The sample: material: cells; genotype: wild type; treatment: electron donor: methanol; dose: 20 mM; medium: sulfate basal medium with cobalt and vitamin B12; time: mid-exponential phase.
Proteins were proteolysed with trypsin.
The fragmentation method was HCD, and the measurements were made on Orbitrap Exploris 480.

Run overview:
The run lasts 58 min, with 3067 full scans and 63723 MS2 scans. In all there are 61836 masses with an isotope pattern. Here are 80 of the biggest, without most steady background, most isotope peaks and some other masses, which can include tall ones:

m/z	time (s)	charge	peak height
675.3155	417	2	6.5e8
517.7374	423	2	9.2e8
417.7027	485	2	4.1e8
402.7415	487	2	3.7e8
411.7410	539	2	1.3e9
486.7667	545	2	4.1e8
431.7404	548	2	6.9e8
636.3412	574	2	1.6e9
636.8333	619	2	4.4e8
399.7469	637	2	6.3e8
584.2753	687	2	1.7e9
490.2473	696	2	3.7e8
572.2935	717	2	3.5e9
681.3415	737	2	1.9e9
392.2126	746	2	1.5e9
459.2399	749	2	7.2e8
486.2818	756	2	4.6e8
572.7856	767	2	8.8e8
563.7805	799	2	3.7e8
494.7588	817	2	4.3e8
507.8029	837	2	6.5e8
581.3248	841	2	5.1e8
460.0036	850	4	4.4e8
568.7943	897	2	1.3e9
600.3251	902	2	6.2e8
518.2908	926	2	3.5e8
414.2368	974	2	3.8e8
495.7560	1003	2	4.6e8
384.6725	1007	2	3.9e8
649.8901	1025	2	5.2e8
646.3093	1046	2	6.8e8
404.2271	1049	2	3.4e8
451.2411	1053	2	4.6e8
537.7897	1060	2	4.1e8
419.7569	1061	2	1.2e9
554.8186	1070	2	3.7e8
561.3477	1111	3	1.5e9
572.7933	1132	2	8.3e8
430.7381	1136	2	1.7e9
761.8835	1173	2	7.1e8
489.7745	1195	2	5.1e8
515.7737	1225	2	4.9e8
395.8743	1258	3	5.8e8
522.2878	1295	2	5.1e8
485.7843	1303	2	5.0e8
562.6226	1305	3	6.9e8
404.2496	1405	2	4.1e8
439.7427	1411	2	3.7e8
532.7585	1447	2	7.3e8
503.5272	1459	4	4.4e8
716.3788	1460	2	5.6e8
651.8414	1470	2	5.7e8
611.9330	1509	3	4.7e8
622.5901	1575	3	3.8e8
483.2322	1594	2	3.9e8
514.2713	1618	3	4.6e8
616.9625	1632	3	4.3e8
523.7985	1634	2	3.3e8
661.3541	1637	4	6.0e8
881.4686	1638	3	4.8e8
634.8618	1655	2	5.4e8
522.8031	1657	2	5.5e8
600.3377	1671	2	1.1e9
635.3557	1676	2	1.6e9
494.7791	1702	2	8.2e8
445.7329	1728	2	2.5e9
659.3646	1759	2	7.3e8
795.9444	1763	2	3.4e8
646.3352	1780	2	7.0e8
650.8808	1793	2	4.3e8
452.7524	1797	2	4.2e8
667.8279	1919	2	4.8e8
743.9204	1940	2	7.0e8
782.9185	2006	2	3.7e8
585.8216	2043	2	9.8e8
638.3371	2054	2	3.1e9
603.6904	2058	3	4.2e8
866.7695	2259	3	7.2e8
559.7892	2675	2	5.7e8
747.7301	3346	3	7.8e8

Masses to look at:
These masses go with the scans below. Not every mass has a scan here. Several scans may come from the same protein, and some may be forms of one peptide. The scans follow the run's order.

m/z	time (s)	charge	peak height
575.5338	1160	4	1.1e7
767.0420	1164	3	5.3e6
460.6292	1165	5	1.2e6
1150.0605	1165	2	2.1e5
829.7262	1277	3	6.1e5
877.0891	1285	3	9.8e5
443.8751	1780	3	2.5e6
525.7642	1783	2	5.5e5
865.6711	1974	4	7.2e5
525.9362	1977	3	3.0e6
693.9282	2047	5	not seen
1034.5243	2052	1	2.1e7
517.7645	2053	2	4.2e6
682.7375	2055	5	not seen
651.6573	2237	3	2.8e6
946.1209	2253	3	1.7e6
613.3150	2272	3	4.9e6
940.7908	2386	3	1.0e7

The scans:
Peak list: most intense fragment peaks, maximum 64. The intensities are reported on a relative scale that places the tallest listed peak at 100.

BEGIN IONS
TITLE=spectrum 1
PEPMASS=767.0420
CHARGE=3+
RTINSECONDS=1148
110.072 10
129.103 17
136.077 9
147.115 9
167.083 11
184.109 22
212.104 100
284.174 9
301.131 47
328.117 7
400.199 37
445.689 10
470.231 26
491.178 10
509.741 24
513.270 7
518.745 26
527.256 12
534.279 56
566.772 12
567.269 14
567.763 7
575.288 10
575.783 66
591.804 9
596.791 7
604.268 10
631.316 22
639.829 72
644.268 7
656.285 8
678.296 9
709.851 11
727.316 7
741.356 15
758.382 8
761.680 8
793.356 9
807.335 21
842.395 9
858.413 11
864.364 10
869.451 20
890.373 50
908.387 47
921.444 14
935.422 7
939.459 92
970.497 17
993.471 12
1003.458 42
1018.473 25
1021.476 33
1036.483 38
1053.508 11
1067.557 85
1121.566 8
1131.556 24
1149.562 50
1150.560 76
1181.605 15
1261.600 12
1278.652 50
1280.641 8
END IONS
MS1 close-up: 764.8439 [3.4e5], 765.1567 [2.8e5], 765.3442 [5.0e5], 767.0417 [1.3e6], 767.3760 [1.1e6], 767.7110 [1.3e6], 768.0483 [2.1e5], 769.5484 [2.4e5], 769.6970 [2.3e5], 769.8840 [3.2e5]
Possible identities:
1. KYHVYDETIPNPTDENVHK | 99%
From: L-threonine dehydrogenase (C3Y92_00550, A0A4P6HFU0, Solidesulfovibrio carbinolicus)
Explained peaks: 147.115 (y1), 284.174 (y2), 741.356 (y6), 842.395 (y7), 939.459 (y8), 470.231 (y8++), 1053.508 (y9), 527.256 (y9++), 1150.560 (y10), 575.783 (y10++), 935.422 (b7), 1036.483 (b8), 518.745 (b8++), 1149.562 (b9), 575.288 (b9++), 129.103 (y1-H2O), 921.444 (y8-H2O), 567.269 (y10-NH3++), 1018.473 (b8-H2O), 509.741 (b8-H2O++), 1131.556 (b9-H2O), 566.772 (b9-NH3++), 1121.566 (a9), 400.199 (int. YHV), 110.072 (imm. H), 136.077 (imm. Y)

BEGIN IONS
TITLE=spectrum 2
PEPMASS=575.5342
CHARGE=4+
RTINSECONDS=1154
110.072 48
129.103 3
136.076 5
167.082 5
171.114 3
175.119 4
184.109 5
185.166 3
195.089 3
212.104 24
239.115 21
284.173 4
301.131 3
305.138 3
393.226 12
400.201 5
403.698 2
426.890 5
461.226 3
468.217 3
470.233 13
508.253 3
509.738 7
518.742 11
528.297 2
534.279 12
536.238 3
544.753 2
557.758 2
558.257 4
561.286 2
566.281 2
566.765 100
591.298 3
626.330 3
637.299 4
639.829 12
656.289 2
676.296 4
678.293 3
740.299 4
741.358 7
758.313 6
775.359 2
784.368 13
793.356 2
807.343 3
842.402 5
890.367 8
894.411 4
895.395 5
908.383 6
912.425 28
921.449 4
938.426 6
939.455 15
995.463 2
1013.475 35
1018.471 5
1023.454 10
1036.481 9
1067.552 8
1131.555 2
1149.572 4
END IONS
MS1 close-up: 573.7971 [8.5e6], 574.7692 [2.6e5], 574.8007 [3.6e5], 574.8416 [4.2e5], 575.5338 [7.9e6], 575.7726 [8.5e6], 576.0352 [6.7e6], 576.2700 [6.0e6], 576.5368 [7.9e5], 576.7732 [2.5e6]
Same neutral mass as scan 1, in a different charge state and at about the same time. Shared peaks include scan 1's b8, b8++, b9, y2, y6, y7, y8 and y8++.
Possible identities:
1. KYHVYDETIPNPTDENVHK | 99%
From: L-threonine dehydrogenase (C3Y92_00550, A0A4P6HFU0, Solidesulfovibrio carbinolicus)
Explained peaks: 284.173 (y2), 626.330 (y5), 741.358 (y6), 842.402 (y7), 939.455 (y8), 470.233 (y8++), 528.297 (b4), 403.698 (b6++), 468.217 (b7++), 1036.481 (b8), 518.742 (b8++), 1149.572 (b9), 129.103 (y1-H2O), 921.449 (y8-H2O), 461.226 (y8-H2O++), 995.463 (y17-H2O++), 1018.471 (b8-H2O), 509.738 (b8-H2O++), 1131.555 (b9-H2O), 566.281 (b9-H2O++), 566.765 (b9-NH3++), 184.109 (int. PN-CO), 212.104 (int. PN), 301.131 (int. YH), 400.201 (int. YHV), 656.289 (int. PTDENV), 110.072 (imm. H), 136.076 (imm. Y)

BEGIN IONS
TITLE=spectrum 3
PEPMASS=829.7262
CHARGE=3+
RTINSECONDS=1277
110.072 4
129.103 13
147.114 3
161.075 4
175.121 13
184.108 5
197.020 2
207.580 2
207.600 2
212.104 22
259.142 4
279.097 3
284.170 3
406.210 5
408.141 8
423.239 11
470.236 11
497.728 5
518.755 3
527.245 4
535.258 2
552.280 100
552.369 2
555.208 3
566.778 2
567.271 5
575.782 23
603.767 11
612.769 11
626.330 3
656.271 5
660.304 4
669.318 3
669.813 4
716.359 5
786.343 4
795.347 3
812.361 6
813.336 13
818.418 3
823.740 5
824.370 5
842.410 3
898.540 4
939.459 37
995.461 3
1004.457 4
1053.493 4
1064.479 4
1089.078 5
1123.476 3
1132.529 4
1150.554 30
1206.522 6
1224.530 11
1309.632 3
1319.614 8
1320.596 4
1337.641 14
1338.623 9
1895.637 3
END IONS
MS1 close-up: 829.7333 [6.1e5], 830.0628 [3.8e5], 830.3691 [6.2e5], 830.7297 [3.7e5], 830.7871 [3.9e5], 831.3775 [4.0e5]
Compared with scan 2, this peptide measures about 188.05 Da heavier. Shared peaks include scan 2's y2, y5, y7, y8 and y8++. Shifted by that mass, divided by the ion's charge: that scan's b4 to 716.359 (b6 here), b6++ to 497.728 (b8++ here), b8 to 1224.530 (b10 here), b8++ to 612.769 (b10++ here), b9 to 1337.641 (b11 here).
Possible identities:
1. GMKYHVYDETIPNPTDENVHK | 99%
From: L-threonine dehydrogenase (C3Y92_00550, A0A4P6HFU0, Solidesulfovibrio carbinolicus)
Explained peaks: 147.114 (y1), 284.170 (y2), 626.330 (y5), 842.410 (y7), 939.459 (y8), 470.236 (y8++), 1053.493 (y9), 527.245 (y9++), 1150.554 (y10), 575.782 (y10++), 1004.457 (y17++), 716.359 (b6), 497.728 (b8++), 1123.476 (b9), 1224.530 (b10), 612.769 (b10++), 1337.641 (b11), 669.318 (b11++), 129.103 (y1-H2O), 1132.529 (y10-H2O), 566.778 (y10-H2O++), 567.271 (y10-NH3++), 995.461 (y17-H2O++), 1206.522 (b10-H2O), 603.767 (b10-H2O++), 1319.614 (b11-H2O), 1320.596 (b11-NH3), 660.304 (b11-H2O++), 161.075 (a2), 1309.632 (a11), 823.740 (precursor-H2O+++), 184.108 (int. PN-CO), 212.104 (int. PN), 279.097 (int. YD), 408.141 (int. YDE), 110.072 (imm. H)

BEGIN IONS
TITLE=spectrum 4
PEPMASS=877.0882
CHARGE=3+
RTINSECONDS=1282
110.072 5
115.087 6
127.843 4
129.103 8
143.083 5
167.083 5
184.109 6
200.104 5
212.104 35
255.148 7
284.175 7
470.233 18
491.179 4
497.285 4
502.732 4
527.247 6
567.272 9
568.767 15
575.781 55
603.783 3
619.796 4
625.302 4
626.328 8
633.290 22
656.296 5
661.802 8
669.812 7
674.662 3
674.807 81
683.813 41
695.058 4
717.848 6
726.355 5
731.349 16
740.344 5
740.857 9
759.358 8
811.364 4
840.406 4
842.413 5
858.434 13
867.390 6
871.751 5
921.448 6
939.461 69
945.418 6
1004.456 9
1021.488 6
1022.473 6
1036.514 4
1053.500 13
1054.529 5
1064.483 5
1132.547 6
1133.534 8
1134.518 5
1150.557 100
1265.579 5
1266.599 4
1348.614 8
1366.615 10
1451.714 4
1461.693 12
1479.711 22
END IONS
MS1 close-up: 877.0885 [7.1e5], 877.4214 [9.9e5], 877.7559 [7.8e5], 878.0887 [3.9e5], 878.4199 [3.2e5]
Relative to scan 3, this peptide measures about 142.09 Da heavier. The peaks in common include that scan's y5, y7, y8, y8++, y9, y9++, y10 and y10++. Shifted by that mass, divided by the ion's charge: scan 3's b6 to 858.434 (b8 here), b8++ to 568.767 (b10++ here), b9 to 1265.579 (b11 here), b10 to 1366.615 (b12 here), b10++ to 683.813 (b12++ here).
Possible identities:
1. AAGMKYHVYDETIPNPTDENVHK | 99%
From: L-threonine dehydrogenase (C3Y92_00550, A0A4P6HFU0, Solidesulfovibrio carbinolicus)
Explained peaks: 284.175 (y2), 497.285 (y4), 626.328 (y5), 842.413 (y7), 939.461 (y8), 470.233 (y8++), 1053.500 (y9), 527.247 (y9++), 1150.557 (y10), 575.781 (y10++), 143.083 (b2), 200.104 (b3), 759.358 (b7), 858.434 (b8), 1021.488 (b9), 568.767 (b10++), 1265.579 (b11), 633.290 (b11++), 1366.615 (b12), 683.813 (b12++), 1479.711 (b13), 740.344 (b13++), 129.103 (y1-H2O), 921.448 (y8-H2O), 1132.547 (y10-H2O), 1133.534 (y10-NH3), 567.272 (y10-NH3++), 502.732 (b9-NH3++), 1348.614 (b12-H2O), 674.807 (b12-H2O++), 1461.693 (b13-H2O), 731.349 (b13-H2O++), 115.087 (a2), 1451.714 (a13), 184.109 (int. PN-CO), 212.104 (int. PN), 656.296 (int. PTDENV), 110.072 (imm. H)

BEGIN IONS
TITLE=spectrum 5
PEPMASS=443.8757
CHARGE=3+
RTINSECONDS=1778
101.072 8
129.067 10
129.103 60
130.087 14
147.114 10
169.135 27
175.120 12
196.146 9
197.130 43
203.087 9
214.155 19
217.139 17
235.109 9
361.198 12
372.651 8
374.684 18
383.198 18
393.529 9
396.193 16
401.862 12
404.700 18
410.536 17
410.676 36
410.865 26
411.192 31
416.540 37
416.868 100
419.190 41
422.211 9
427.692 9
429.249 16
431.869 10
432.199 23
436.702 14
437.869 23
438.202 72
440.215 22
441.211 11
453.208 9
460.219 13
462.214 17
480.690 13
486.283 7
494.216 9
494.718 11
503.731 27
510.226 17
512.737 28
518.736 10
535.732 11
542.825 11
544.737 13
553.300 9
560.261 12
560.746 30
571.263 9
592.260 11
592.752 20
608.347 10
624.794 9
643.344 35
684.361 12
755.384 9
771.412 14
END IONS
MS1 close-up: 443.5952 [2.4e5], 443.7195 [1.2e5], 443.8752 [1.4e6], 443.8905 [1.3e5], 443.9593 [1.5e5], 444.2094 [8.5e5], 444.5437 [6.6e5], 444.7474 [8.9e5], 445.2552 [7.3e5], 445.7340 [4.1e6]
Possible identities:
1. QITDLLDAAGM[+15.9949]K with a calcium ion in place of two protons (+37.947 Da) (unlocalised) | 40%
From: L-threonine dehydrogenase (C3Y92_00550, A0A4P6HFU0, Solidesulfovibrio carbinolicus), if the peptide is right
Explained peaks: 147.114 (y1), 422.211 (y4), 436.702 (y8++), 494.216 (y9++), 544.737 (y10++), 129.103 (y1-H2O), 130.087 (y1-NH3), 429.249 (y5-CH4SO), 404.700 (y8-CH4SO++), 427.692 (y8-H2O++), 462.214 (y9-CH4SO++), 512.737 (y10-CH4SO++), 535.732 (y10-H2O++), 440.215 (b4-H2O), 553.300 (b5-H2O), 101.072 (a1), 214.155 (a2), 437.869 (precursor-H2O+++), 438.202 (precursor-NH3+++), 494.718 (y9++ iso1)

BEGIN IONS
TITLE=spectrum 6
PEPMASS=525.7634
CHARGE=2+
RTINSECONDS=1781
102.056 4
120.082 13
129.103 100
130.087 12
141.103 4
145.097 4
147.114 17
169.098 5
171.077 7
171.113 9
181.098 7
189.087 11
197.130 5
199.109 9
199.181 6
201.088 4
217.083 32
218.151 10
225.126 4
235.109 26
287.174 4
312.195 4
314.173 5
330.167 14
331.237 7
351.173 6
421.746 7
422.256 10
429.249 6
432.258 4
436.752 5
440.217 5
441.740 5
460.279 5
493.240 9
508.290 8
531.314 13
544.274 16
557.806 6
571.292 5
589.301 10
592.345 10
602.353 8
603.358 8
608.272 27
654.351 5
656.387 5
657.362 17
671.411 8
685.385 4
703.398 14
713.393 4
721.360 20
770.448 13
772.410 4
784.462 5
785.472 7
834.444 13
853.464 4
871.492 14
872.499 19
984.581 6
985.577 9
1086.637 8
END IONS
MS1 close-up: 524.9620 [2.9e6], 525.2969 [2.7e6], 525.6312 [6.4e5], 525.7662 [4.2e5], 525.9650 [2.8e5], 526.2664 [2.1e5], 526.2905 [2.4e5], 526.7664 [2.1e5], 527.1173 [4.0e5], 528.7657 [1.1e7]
Possible identities:
1. TDLLDAAGM[+15.9949]K | 99%
From: L-threonine dehydrogenase (C3Y92_00550, A0A4P6HFU0, Solidesulfovibrio carbinolicus)
Explained peaks: 147.114 (y1), 351.173 (y3), 493.240 (y5), 608.272 (y6), 721.360 (y7), 834.444 (y8), 217.083 (b2), 330.167 (b3), 129.103 (y1-H2O), 130.087 (y1-NH3), 287.174 (y3-CH4SO), 429.249 (y5-CH4SO), 544.274 (y6-CH4SO), 657.362 (y7-CH4SO), 770.448 (y8-CH4SO), 189.087 (a2)

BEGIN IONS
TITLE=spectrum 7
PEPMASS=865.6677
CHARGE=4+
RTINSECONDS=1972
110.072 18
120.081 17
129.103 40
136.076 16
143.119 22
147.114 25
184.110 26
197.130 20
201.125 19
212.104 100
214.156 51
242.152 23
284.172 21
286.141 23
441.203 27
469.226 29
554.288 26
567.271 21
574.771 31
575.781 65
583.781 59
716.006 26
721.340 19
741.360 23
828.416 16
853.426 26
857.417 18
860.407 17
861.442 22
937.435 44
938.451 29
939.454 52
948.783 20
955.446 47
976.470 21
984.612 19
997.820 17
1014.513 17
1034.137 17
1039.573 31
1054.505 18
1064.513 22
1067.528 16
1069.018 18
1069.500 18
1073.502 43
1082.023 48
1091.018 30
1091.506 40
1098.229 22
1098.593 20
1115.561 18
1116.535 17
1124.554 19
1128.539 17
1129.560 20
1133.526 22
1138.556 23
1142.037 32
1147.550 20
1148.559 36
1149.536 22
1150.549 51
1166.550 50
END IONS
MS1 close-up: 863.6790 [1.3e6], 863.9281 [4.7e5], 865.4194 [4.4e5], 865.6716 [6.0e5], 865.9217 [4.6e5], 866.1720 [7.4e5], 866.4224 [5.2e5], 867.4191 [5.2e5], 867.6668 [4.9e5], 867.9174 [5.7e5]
Possible identities:
1. QITDLLDAAGM[+15.9949]KYHVYDETIPNP[+15.9949]TDENVHK | 20%
2. QITDLLDAAGMKYH[+15.9949]VYDETIPNP[+15.9949]TDENVHK | 5%
3. QITDLLDAAGM[+15.9949]KYH[+15.9949]VYDETIPNPTDENVHK | 5%
4. QITDLLDAAGM[+15.9949]KYHVYDETIP[+15.9949]NPTDENVHK | 5%
The peaks do not settle the modification site.
From: L-threonine dehydrogenase (C3Y92_00550, A0A4P6HFU0, Solidesulfovibrio carbinolicus), if the peptide is right
Explained peaks (top candidate): 147.114 (y1), 284.172 (y2), 741.360 (y6), 955.446 (y8), 1069.500 (y9), 1166.550 (y10), 583.781 (y10++), 1073.502 (y28+++), 242.152 (b2), 1091.018 (b19++), 1147.550 (b20++), 129.103 (y1-H2O), 937.435 (y8-H2O), 469.226 (y8-H2O++), 1148.559 (y10-H2O), 1149.536 (y10-NH3), 574.771 (y10-H2O++), 441.203 (b4-NH3), 554.288 (b5-NH3), 853.426 (b8-NH3), 1128.539 (b11-NH3), 828.416 (b15-NH3++), 1082.023 (b19-H2O++), 1138.556 (b20-H2O++), 214.156 (a2), 184.110 (int. PN-CO), 212.104 (int. PN), 110.072 (imm. H), 136.076 (imm. Y)

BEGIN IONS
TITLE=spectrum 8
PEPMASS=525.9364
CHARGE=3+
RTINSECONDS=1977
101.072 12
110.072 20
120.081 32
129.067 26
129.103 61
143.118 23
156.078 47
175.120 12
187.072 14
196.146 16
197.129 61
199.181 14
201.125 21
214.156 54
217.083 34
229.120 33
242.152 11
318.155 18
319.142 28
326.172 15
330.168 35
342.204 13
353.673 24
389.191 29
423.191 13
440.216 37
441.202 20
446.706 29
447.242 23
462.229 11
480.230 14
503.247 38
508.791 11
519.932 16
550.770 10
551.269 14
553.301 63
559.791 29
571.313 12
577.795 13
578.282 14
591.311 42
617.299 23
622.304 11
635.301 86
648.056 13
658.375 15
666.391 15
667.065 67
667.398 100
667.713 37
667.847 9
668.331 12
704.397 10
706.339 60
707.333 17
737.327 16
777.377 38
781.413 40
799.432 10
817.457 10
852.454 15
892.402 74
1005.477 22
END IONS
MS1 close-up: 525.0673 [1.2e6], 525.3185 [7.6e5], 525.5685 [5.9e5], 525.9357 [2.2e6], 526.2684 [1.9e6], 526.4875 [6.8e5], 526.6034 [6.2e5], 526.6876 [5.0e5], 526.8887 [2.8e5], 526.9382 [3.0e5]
Possible identities:
1. QITDLLDAAGMKYH | 99%
From: L-threonine dehydrogenase (C3Y92_00550, A0A4P6HFU0, Solidesulfovibrio carbinolicus)
Explained peaks: 156.078 (y1), 319.142 (y2), 447.242 (y3), 578.282 (y4), 635.301 (y5), 318.155 (y5++), 706.339 (y6), 353.673 (y6++), 777.377 (y7), 389.191 (y7++), 892.402 (y8), 446.706 (y8++), 503.247 (y9++), 559.791 (y10++), 617.299 (y11++), 242.152 (b2), 571.313 (b5), 799.432 (b7), 326.172 (b3-NH3), 440.216 (b4-H2O), 441.202 (b4-NH3), 553.301 (b5-H2O), 666.391 (b6-H2O), 781.413 (b7-H2O), 852.454 (b8-H2O), 101.072 (a1), 214.156 (a2), 519.932 (precursor-H2O+++), 129.067 (int. AG), 187.072 (int. DA), 201.125 (int. DL-CO), 217.083 (int. TD), 229.120 (int. DL), 330.168 (int. ITD), 342.204 (int. DLL), 480.230 (int. GMKY), 110.072 (imm. H)

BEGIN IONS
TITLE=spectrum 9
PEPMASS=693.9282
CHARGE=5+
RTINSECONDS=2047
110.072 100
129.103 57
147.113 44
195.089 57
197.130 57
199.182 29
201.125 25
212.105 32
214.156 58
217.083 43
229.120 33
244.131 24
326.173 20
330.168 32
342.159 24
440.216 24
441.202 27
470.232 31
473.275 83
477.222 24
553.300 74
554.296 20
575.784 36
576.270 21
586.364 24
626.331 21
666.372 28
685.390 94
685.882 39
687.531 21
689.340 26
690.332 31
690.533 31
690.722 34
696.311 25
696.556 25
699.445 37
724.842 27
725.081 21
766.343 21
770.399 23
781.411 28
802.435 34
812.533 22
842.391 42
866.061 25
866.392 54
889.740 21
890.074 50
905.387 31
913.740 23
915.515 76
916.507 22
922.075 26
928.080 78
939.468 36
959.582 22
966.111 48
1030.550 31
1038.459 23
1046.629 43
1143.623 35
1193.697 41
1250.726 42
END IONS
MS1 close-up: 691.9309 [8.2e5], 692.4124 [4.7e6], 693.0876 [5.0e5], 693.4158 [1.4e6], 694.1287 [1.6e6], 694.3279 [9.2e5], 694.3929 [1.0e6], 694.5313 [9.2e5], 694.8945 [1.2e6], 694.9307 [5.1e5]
Possible identities:
1. QITDLLDAAGMKYHVYDETIPNPTDENVHK with a calcium ion in place of two protons (+37.947 Da); the site is not settled | 40%
From: L-threonine dehydrogenase (C3Y92_00550, A0A4P6HFU0, Solidesulfovibrio carbinolicus), if the peptide is right
Explained peaks: 147.113 (y1), 626.331 (y5), 939.468 (y8), 470.232 (y8++), 575.784 (y10++), 766.343 (y13++), 905.387 (y15++), 866.061 (y22+++), 889.740 (y23+++), 928.080 (y24+++), 129.103 (y1-H2O), 326.173 (b3-NH3), 440.216 (b4-H2O), 441.202 (b4-NH3), 553.300 (b5-H2O), 781.411 (b7-H2O), 770.399 (b14-H2O++), 214.156 (a2), 690.332 (precursor-H2O^5), 690.533 (precursor-NH3^5), 330.168 (int. ITD), 110.072 (imm. H), 866.392 (y22+++ iso1), 890.074 (y23+++ iso1)

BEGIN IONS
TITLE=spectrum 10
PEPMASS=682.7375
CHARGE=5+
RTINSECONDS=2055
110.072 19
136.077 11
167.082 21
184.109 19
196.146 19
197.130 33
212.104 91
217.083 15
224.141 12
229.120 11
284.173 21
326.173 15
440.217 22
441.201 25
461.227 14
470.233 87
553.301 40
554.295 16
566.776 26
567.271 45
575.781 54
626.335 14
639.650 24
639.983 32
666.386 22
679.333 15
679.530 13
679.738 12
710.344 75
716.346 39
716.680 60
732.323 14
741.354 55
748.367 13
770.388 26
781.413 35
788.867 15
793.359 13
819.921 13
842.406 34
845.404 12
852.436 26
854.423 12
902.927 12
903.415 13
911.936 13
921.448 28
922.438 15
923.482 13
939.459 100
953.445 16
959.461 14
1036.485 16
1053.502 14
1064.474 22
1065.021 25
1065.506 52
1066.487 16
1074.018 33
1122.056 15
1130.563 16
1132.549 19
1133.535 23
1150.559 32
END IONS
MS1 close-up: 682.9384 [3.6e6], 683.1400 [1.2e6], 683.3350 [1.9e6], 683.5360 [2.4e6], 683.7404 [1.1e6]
Against scan 4, this peptide measures about 780.41 Da heavier. Shared peaks include that scan's y2, y5, y7, y8, y8++, y9, y10 and y10++. Shifted by that mass, divided by the ion's charge: scan 4's b2 to 923.482 (b9 here), b12++ to 1074.018 (b19++ here), b13++ to 1130.563 (b20++ here).
Possible identities:
1. QITDLLD[-18.0106]AAGMKYHVYDETIPNPTDENVHK | 60%
2. QITDLLDAAGMKYHVYDET[-18.0106]IPNPTDENVHK | 5%
The peaks do not settle the modification site.
From: L-threonine dehydrogenase (C3Y92_00550, A0A4P6HFU0, Solidesulfovibrio carbinolicus), if the peptide is right
Explained peaks (top candidate): 284.173 (y2), 626.335 (y5), 741.354 (y6), 842.406 (y7), 939.459 (y8), 470.233 (y8++), 1053.502 (y9), 1150.559 (y10), 575.781 (y10++), 781.413 (b7), 923.482 (b9), 770.388 (b14++), 819.921 (b15++), 639.650 (b17+++), 1074.018 (b19++), 716.346 (b19+++), 1130.563 (b20++), 921.448 (y8-H2O), 922.438 (y8-NH3), 461.227 (y8-H2O++), 1036.485 (y9-NH3), 1132.549 (y10-H2O), 1133.535 (y10-NH3), 566.776 (y10-H2O++), 567.271 (y10-NH3++), 224.141 (b2-H2O), 326.173 (b3-NH3), 440.217 (b4-H2O), 441.201 (b4-NH3), 553.301 (b5-H2O), 666.386 (b6-H2O), 1065.021 (b19-H2O++), 1065.506 (b19-NH3++), 1122.056 (b20-NH3++), 679.333 (precursor-NH3^5), 184.109 (int. PN-CO), 212.104 (int. PN), 217.083 (int. TD), 229.120 (int. DL), 110.072 (imm. H), 136.077 (imm. Y), 639.983 (b17+++ iso1), 679.530 (precursor-NH3^5 iso1), 716.680 (b19+++ iso1)

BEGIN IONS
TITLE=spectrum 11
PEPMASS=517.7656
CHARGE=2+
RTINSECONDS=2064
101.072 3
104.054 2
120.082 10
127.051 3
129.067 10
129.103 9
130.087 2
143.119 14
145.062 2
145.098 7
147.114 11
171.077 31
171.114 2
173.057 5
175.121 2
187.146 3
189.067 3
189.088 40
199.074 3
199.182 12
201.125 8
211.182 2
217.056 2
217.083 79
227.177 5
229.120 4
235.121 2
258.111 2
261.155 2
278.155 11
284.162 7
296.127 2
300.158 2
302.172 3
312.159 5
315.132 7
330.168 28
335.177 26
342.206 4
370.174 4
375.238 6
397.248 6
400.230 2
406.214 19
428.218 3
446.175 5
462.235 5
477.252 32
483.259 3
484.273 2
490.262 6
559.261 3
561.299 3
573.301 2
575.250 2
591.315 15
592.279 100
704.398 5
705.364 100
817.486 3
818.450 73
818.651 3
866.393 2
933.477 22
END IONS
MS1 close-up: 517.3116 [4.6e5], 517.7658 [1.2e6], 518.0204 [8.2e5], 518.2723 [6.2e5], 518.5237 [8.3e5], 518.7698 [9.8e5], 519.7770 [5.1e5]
Compared with scan 6, the neutral mass is about 16.00 Da lighter. Recurring here: scan 6's b2, b3 and y1. Moved by the same mass: that scan's y3 to 335.177, y5 to 477.252, y6 to 592.279, y7 to 705.364, y8 to 818.450.
Possible identities:
1. TDLLDAAGMK | 99%
From: L-threonine dehydrogenase (C3Y92_00550, A0A4P6HFU0, Solidesulfovibrio carbinolicus)
Explained peaks: 147.114 (y1), 278.155 (y2), 335.177 (y3), 406.214 (y4), 477.252 (y5), 592.279 (y6), 705.364 (y7), 818.450 (y8), 933.477 (y9), 217.083 (b2), 330.168 (b3), 129.103 (y1-H2O), 130.087 (y1-NH3), 575.250 (y6-NH3), 199.074 (b2-H2O), 312.159 (b3-H2O), 189.088 (a2), 302.172 (a3), 101.072 (int. AG-CO), 129.067 (int. AG), 199.182 (int. LL-CO), 201.125 (int. DL-CO), 227.177 (int. LL), 229.120 (int. DL), 258.111 (int. DAA), 300.158 (int. LDA), 315.132 (int. DAAG), 342.206 (int. DLL), 104.054 (imm. M)

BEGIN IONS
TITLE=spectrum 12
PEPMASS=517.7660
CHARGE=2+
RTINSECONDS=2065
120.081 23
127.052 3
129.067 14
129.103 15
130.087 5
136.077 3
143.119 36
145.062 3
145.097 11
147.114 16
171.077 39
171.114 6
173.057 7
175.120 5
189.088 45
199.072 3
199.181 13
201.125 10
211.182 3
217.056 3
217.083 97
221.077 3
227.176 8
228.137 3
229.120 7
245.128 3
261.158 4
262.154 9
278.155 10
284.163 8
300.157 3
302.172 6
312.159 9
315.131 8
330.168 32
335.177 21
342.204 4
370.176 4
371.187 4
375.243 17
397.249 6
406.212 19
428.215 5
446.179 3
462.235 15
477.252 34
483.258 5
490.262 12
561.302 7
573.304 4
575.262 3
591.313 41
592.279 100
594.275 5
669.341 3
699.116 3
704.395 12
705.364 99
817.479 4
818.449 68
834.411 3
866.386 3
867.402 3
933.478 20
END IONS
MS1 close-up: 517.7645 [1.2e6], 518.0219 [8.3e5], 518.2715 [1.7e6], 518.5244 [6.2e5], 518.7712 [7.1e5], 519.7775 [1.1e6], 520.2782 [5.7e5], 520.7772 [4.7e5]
The same precursor as scan 11 and at about the same time. Recurring here: that scan's y2, y3, y4, y5, y6, y7, y8 and y9.
Possible identities:
1. TDLLDAAGMK | 99%
From: L-threonine dehydrogenase (C3Y92_00550, A0A4P6HFU0, Solidesulfovibrio carbinolicus)
Explained peaks: 147.114 (y1), 278.155 (y2), 335.177 (y3), 406.212 (y4), 477.252 (y5), 592.279 (y6), 705.364 (y7), 818.449 (y8), 933.478 (y9), 217.083 (b2), 330.168 (b3), 129.103 (y1-H2O), 130.087 (y1-NH3), 199.072 (b2-H2O), 312.159 (b3-H2O), 189.088 (a2), 302.172 (a3), 129.067 (int. AG), 199.181 (int. LL-CO), 201.125 (int. DL-CO), 227.176 (int. LL), 229.120 (int. DL), 300.157 (int. LDA), 315.131 (int. DAAG), 342.204 (int. DLL)

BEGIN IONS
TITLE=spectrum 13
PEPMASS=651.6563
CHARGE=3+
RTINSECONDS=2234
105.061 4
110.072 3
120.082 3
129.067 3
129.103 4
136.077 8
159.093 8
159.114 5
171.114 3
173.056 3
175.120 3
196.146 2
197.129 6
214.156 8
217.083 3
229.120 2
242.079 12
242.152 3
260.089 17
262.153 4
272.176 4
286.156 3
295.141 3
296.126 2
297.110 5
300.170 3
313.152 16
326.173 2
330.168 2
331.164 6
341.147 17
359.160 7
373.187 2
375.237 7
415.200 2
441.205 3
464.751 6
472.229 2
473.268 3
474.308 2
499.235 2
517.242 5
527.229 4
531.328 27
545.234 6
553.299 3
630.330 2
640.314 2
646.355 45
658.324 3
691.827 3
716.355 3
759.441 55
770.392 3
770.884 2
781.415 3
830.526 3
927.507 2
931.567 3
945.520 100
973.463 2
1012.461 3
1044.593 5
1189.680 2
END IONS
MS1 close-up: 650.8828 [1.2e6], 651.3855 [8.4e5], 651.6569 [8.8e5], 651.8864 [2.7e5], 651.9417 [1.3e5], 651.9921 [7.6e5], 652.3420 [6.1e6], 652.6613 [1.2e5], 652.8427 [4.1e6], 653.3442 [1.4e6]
Relative to scan 8, the neutral mass is about 377.16 Da heavier. Shared peaks include scan 8's b2. Moved by the same mass, divided by the ion's charge: scan 8's y5 to 1012.461 (y8 here), y9++ to 691.827 (y12++ here).
Possible identities:
1. QITDLLDAAGMKYHVYD | 65%
From: L-threonine dehydrogenase (C3Y92_00550, A0A4P6HFU0, Solidesulfovibrio carbinolicus), if the peptide is right
Explained peaks: 297.110 (y2), 1012.461 (y8), 691.827 (y12++), 242.152 (b2), 326.173 (b3-NH3), 441.205 (b4-NH3), 553.299 (b5-H2O), 781.415 (b7-H2O), 770.392 (b14-H2O++), 770.884 (b14-NH3++), 214.156 (a2), 110.072 (imm. H), 136.077 (imm. Y)

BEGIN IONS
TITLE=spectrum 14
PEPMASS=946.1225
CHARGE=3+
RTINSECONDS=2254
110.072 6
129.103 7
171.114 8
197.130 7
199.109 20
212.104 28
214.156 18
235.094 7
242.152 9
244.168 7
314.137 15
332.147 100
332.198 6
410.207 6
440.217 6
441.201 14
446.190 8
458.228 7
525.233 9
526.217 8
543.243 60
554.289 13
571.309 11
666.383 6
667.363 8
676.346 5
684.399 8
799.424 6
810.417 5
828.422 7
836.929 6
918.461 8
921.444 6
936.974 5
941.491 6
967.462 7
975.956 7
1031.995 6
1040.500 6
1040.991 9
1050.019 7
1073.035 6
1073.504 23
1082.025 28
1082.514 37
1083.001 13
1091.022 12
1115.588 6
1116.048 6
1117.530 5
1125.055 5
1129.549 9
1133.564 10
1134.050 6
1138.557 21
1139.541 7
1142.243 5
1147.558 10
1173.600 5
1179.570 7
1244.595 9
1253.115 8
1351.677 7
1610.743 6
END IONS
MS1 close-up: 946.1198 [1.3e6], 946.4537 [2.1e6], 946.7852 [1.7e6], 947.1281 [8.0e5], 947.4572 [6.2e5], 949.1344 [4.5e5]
Against scan 8, this peptide measures about 1260.56 Da heavier. Recurring here: that scan's b2, b5 and b7.
Possible identities:
1. QITDLLDAAGM[+15.9949]KYHVYDETIPNPTD | 70%
2. QITDLLDAAGMKYH[+15.9949]VYDETIPNPTD | 25%
The peaks do not settle the modification site.
From: L-threonine dehydrogenase (C3Y92_00550, A0A4P6HFU0, Solidesulfovibrio carbinolicus)
Explained peaks (top candidate): 235.094 (y2), 332.147 (y3), 446.190 (y4), 543.243 (y5), 242.152 (b2), 458.228 (b4), 571.309 (b5), 684.399 (b6), 799.424 (b7), 941.491 (b9), 836.929 (b15++), 918.461 (b16++), 1040.500 (b18++), 1091.022 (b19++), 1147.558 (b20++), 1253.115 (b22++), 314.137 (y3-H2O), 525.233 (y5-H2O), 526.217 (y5-NH3), 440.217 (b4-H2O), 441.201 (b4-NH3), 554.289 (b5-NH3), 666.383 (b6-H2O), 667.363 (b6-NH3), 828.422 (b15-NH3++), 967.462 (b17-NH3++), 1031.995 (b18-NH3++), 1082.025 (b19-H2O++), 1082.514 (b19-NH3++), 1138.557 (b20-H2O++), 1244.595 (b22-NH3++), 214.156 (a2), 171.114 (int. PT-CO), 199.109 (int. PT), 212.104 (int. PN), 410.207 (int. PNPT), 110.072 (imm. H)

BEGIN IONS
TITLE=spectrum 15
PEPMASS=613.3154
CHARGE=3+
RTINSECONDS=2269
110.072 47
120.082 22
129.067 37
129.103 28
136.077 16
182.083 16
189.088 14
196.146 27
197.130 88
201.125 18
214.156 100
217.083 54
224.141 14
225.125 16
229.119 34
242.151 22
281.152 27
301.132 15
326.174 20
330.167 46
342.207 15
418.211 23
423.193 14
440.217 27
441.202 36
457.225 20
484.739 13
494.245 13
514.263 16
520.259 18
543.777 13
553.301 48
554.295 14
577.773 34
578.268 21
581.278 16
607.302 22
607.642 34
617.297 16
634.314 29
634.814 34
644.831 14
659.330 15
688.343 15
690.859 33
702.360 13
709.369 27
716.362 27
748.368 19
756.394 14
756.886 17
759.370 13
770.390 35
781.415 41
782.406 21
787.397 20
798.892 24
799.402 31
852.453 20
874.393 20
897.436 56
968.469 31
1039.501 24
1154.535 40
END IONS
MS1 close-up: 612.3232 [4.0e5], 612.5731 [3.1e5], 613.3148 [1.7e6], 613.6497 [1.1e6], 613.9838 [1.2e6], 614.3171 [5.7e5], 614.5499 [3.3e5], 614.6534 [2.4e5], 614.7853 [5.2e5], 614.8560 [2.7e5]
Relative to scan 8, this peptide measures about 262.14 Da heavier. The peaks in common include scan 8's b2. Moved by the same mass: scan 8's y1 to 418.211 (y3 here), y2 to 581.278 (y4 here), y3 to 709.369 (y5 here), y5 to 897.436 (y7 here), y6 to 968.469 (y8 here).
Possible identities:
1. QITDLLDAAGMKYHVY | 99%
From: L-threonine dehydrogenase (C3Y92_00550, A0A4P6HFU0, Solidesulfovibrio carbinolicus)
Explained peaks: 182.083 (y1), 281.152 (y2), 418.211 (y3), 581.278 (y4), 709.369 (y5), 897.436 (y7), 968.469 (y8), 484.739 (y8++), 1039.501 (y9), 520.259 (y9++), 1154.535 (y10), 577.773 (y10++), 634.314 (y11++), 690.859 (y12++), 748.368 (y13++), 798.892 (y14++), 242.151 (b2), 224.141 (b2-H2O), 225.125 (b2-NH3), 326.174 (b3-NH3), 440.217 (b4-H2O), 441.202 (b4-NH3), 553.301 (b5-H2O), 781.415 (b7-H2O), 782.406 (b7-NH3), 852.453 (b8-H2O), 702.360 (b13-NH3++), 770.390 (b14-H2O++), 214.156 (a2), 607.302 (precursor-H2O+++), 607.642 (precursor-NH3+++), 129.067 (int. AG), 189.088 (int. TD-CO), 201.125 (int. DL-CO), 217.083 (int. TD), 229.119 (int. DL), 301.132 (int. YH), 330.167 (int. ITD), 342.207 (int. DLL), 110.072 (imm. H), 136.077 (imm. Y), 634.814 (y11++ iso1)

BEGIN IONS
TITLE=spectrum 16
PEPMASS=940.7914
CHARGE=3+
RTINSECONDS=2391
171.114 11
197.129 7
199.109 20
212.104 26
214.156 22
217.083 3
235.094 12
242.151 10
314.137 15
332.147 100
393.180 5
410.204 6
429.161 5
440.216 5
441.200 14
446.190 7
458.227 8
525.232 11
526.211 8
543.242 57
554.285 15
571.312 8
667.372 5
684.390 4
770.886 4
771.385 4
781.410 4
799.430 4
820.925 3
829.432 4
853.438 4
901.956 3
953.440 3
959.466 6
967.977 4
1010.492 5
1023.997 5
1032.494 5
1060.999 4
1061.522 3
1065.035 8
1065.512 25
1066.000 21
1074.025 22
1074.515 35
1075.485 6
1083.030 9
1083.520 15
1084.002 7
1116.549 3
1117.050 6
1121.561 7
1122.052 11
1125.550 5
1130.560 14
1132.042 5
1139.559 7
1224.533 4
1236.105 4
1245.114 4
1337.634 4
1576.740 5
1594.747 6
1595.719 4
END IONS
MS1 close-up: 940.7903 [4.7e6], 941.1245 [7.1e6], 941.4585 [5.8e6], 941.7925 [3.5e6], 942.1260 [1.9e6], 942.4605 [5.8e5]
Compared with scan 8, the neutral mass is about 1244.57 Da heavier. Shared peaks include scan 8's b2, b5 and b7.
Possible identities:
1. QITDLLDAAGMKYHVYDETIPNPTD | 99%
From: L-threonine dehydrogenase (C3Y92_00550, A0A4P6HFU0, Solidesulfovibrio carbinolicus)
Explained peaks: 235.094 (y2), 332.147 (y3), 446.190 (y4), 543.242 (y5), 242.151 (b2), 458.227 (b4), 571.312 (b5), 684.390 (b6), 799.430 (b7), 967.977 (b17++), 1032.494 (b18++), 1083.030 (b19++), 1139.559 (b20++), 1245.114 (b22++), 217.083 (y2-H2O), 314.137 (y3-H2O), 429.161 (y4-NH3), 525.232 (y5-H2O), 526.211 (y5-NH3), 1337.634 (y24-H2O++), 440.216 (b4-H2O), 441.200 (b4-NH3), 554.285 (b5-NH3), 667.372 (b6-NH3), 781.410 (b7-H2O), 853.438 (b8-NH3), 770.886 (b14-NH3++), 901.956 (b16-NH3++), 959.466 (b17-NH3++), 1023.997 (b18-NH3++), 1074.025 (b19-H2O++), 1074.515 (b19-NH3++), 1130.560 (b20-H2O++), 1236.105 (b22-H2O++), 214.156 (a2), 171.114 (int. PT-CO), 199.109 (int. PT), 212.104 (int. PN), 410.204 (int. PNPT), 771.385 (b14-NH3++ iso1)

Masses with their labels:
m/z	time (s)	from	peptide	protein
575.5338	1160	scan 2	KYHVYDETIPNPTDENVHK	L-threonine dehydrogenase (A0A4P6HFU0)
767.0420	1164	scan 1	KYHVYDETIPNPTDENVHK	L-threonine dehydrogenase (A0A4P6HFU0)
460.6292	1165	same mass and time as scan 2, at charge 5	KYHVYDETIPNPTDENVHK	L-threonine dehydrogenase (A0A4P6HFU0)
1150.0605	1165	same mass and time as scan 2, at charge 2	KYHVYDETIPNPTDENVHK	L-threonine dehydrogenase (A0A4P6HFU0)
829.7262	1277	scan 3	GMKYHVYDETIPNPTDENVHK	L-threonine dehydrogenase (A0A4P6HFU0)
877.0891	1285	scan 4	AAGMKYHVYDETIPNPTDENVHK	L-threonine dehydrogenase (A0A4P6HFU0)
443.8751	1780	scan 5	QITDLLDAAGM[+15.9949]K + a calcium ion in place of two protons (+37.947 Da) (site open) (only a guess)	L-threonine dehydrogenase (A0A4P6HFU0), if the peptide is right
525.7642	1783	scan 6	TDLLDAAGM[+15.9949]K	L-threonine dehydrogenase (A0A4P6HFU0)
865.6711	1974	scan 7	QITDLLDAAGM[+15.9949]KYHVYDETIPNP[+15.9949]TDENVHK (only a guess)	L-threonine dehydrogenase (A0A4P6HFU0), if the peptide is right
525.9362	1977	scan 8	QITDLLDAAGMKYH	L-threonine dehydrogenase (A0A4P6HFU0)
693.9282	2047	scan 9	QITDLLDAAGMKYHVYDETIPNPTDENVHK plus a calcium ion in place of two protons (+37.947 Da), site not determined (only a guess)	L-threonine dehydrogenase (A0A4P6HFU0), if the peptide is right
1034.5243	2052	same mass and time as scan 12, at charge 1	TDLLDAAGMK	L-threonine dehydrogenase (A0A4P6HFU0)
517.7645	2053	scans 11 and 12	TDLLDAAGMK	L-threonine dehydrogenase (A0A4P6HFU0)
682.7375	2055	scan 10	QITDLLD[-18.0106]AAGMKYHVYDETIPNPTDENVHK (uncertain)	L-threonine dehydrogenase (A0A4P6HFU0), if the peptide is right
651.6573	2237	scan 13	QITDLLDAAGMKYHVYD (uncertain)	L-threonine dehydrogenase (A0A4P6HFU0), if the peptide is right
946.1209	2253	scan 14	QITDLLDAAGM[+15.9949]KYHVYDETIPNPTD (site uncertain)	L-threonine dehydrogenase (A0A4P6HFU0)
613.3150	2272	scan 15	QITDLLDAAGMKYHVY	L-threonine dehydrogenase (A0A4P6HFU0)
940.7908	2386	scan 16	QITDLLDAAGMKYHVYDETIPNPTD	L-threonine dehydrogenase (A0A4P6HFU0)

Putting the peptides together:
- Scans 1, 2, 3, 4, 6, 8, 11, 12, 14, 15 and 16: 7 peptides of L-threonine dehydrogenase (C3Y92_00550, A0A4P6HFU0, Solidesulfovibrio carbinolicus). These scans cover residues 54-83 of its 393 residues. Scans 5, 7, 9, 10 and 13 may belong here too.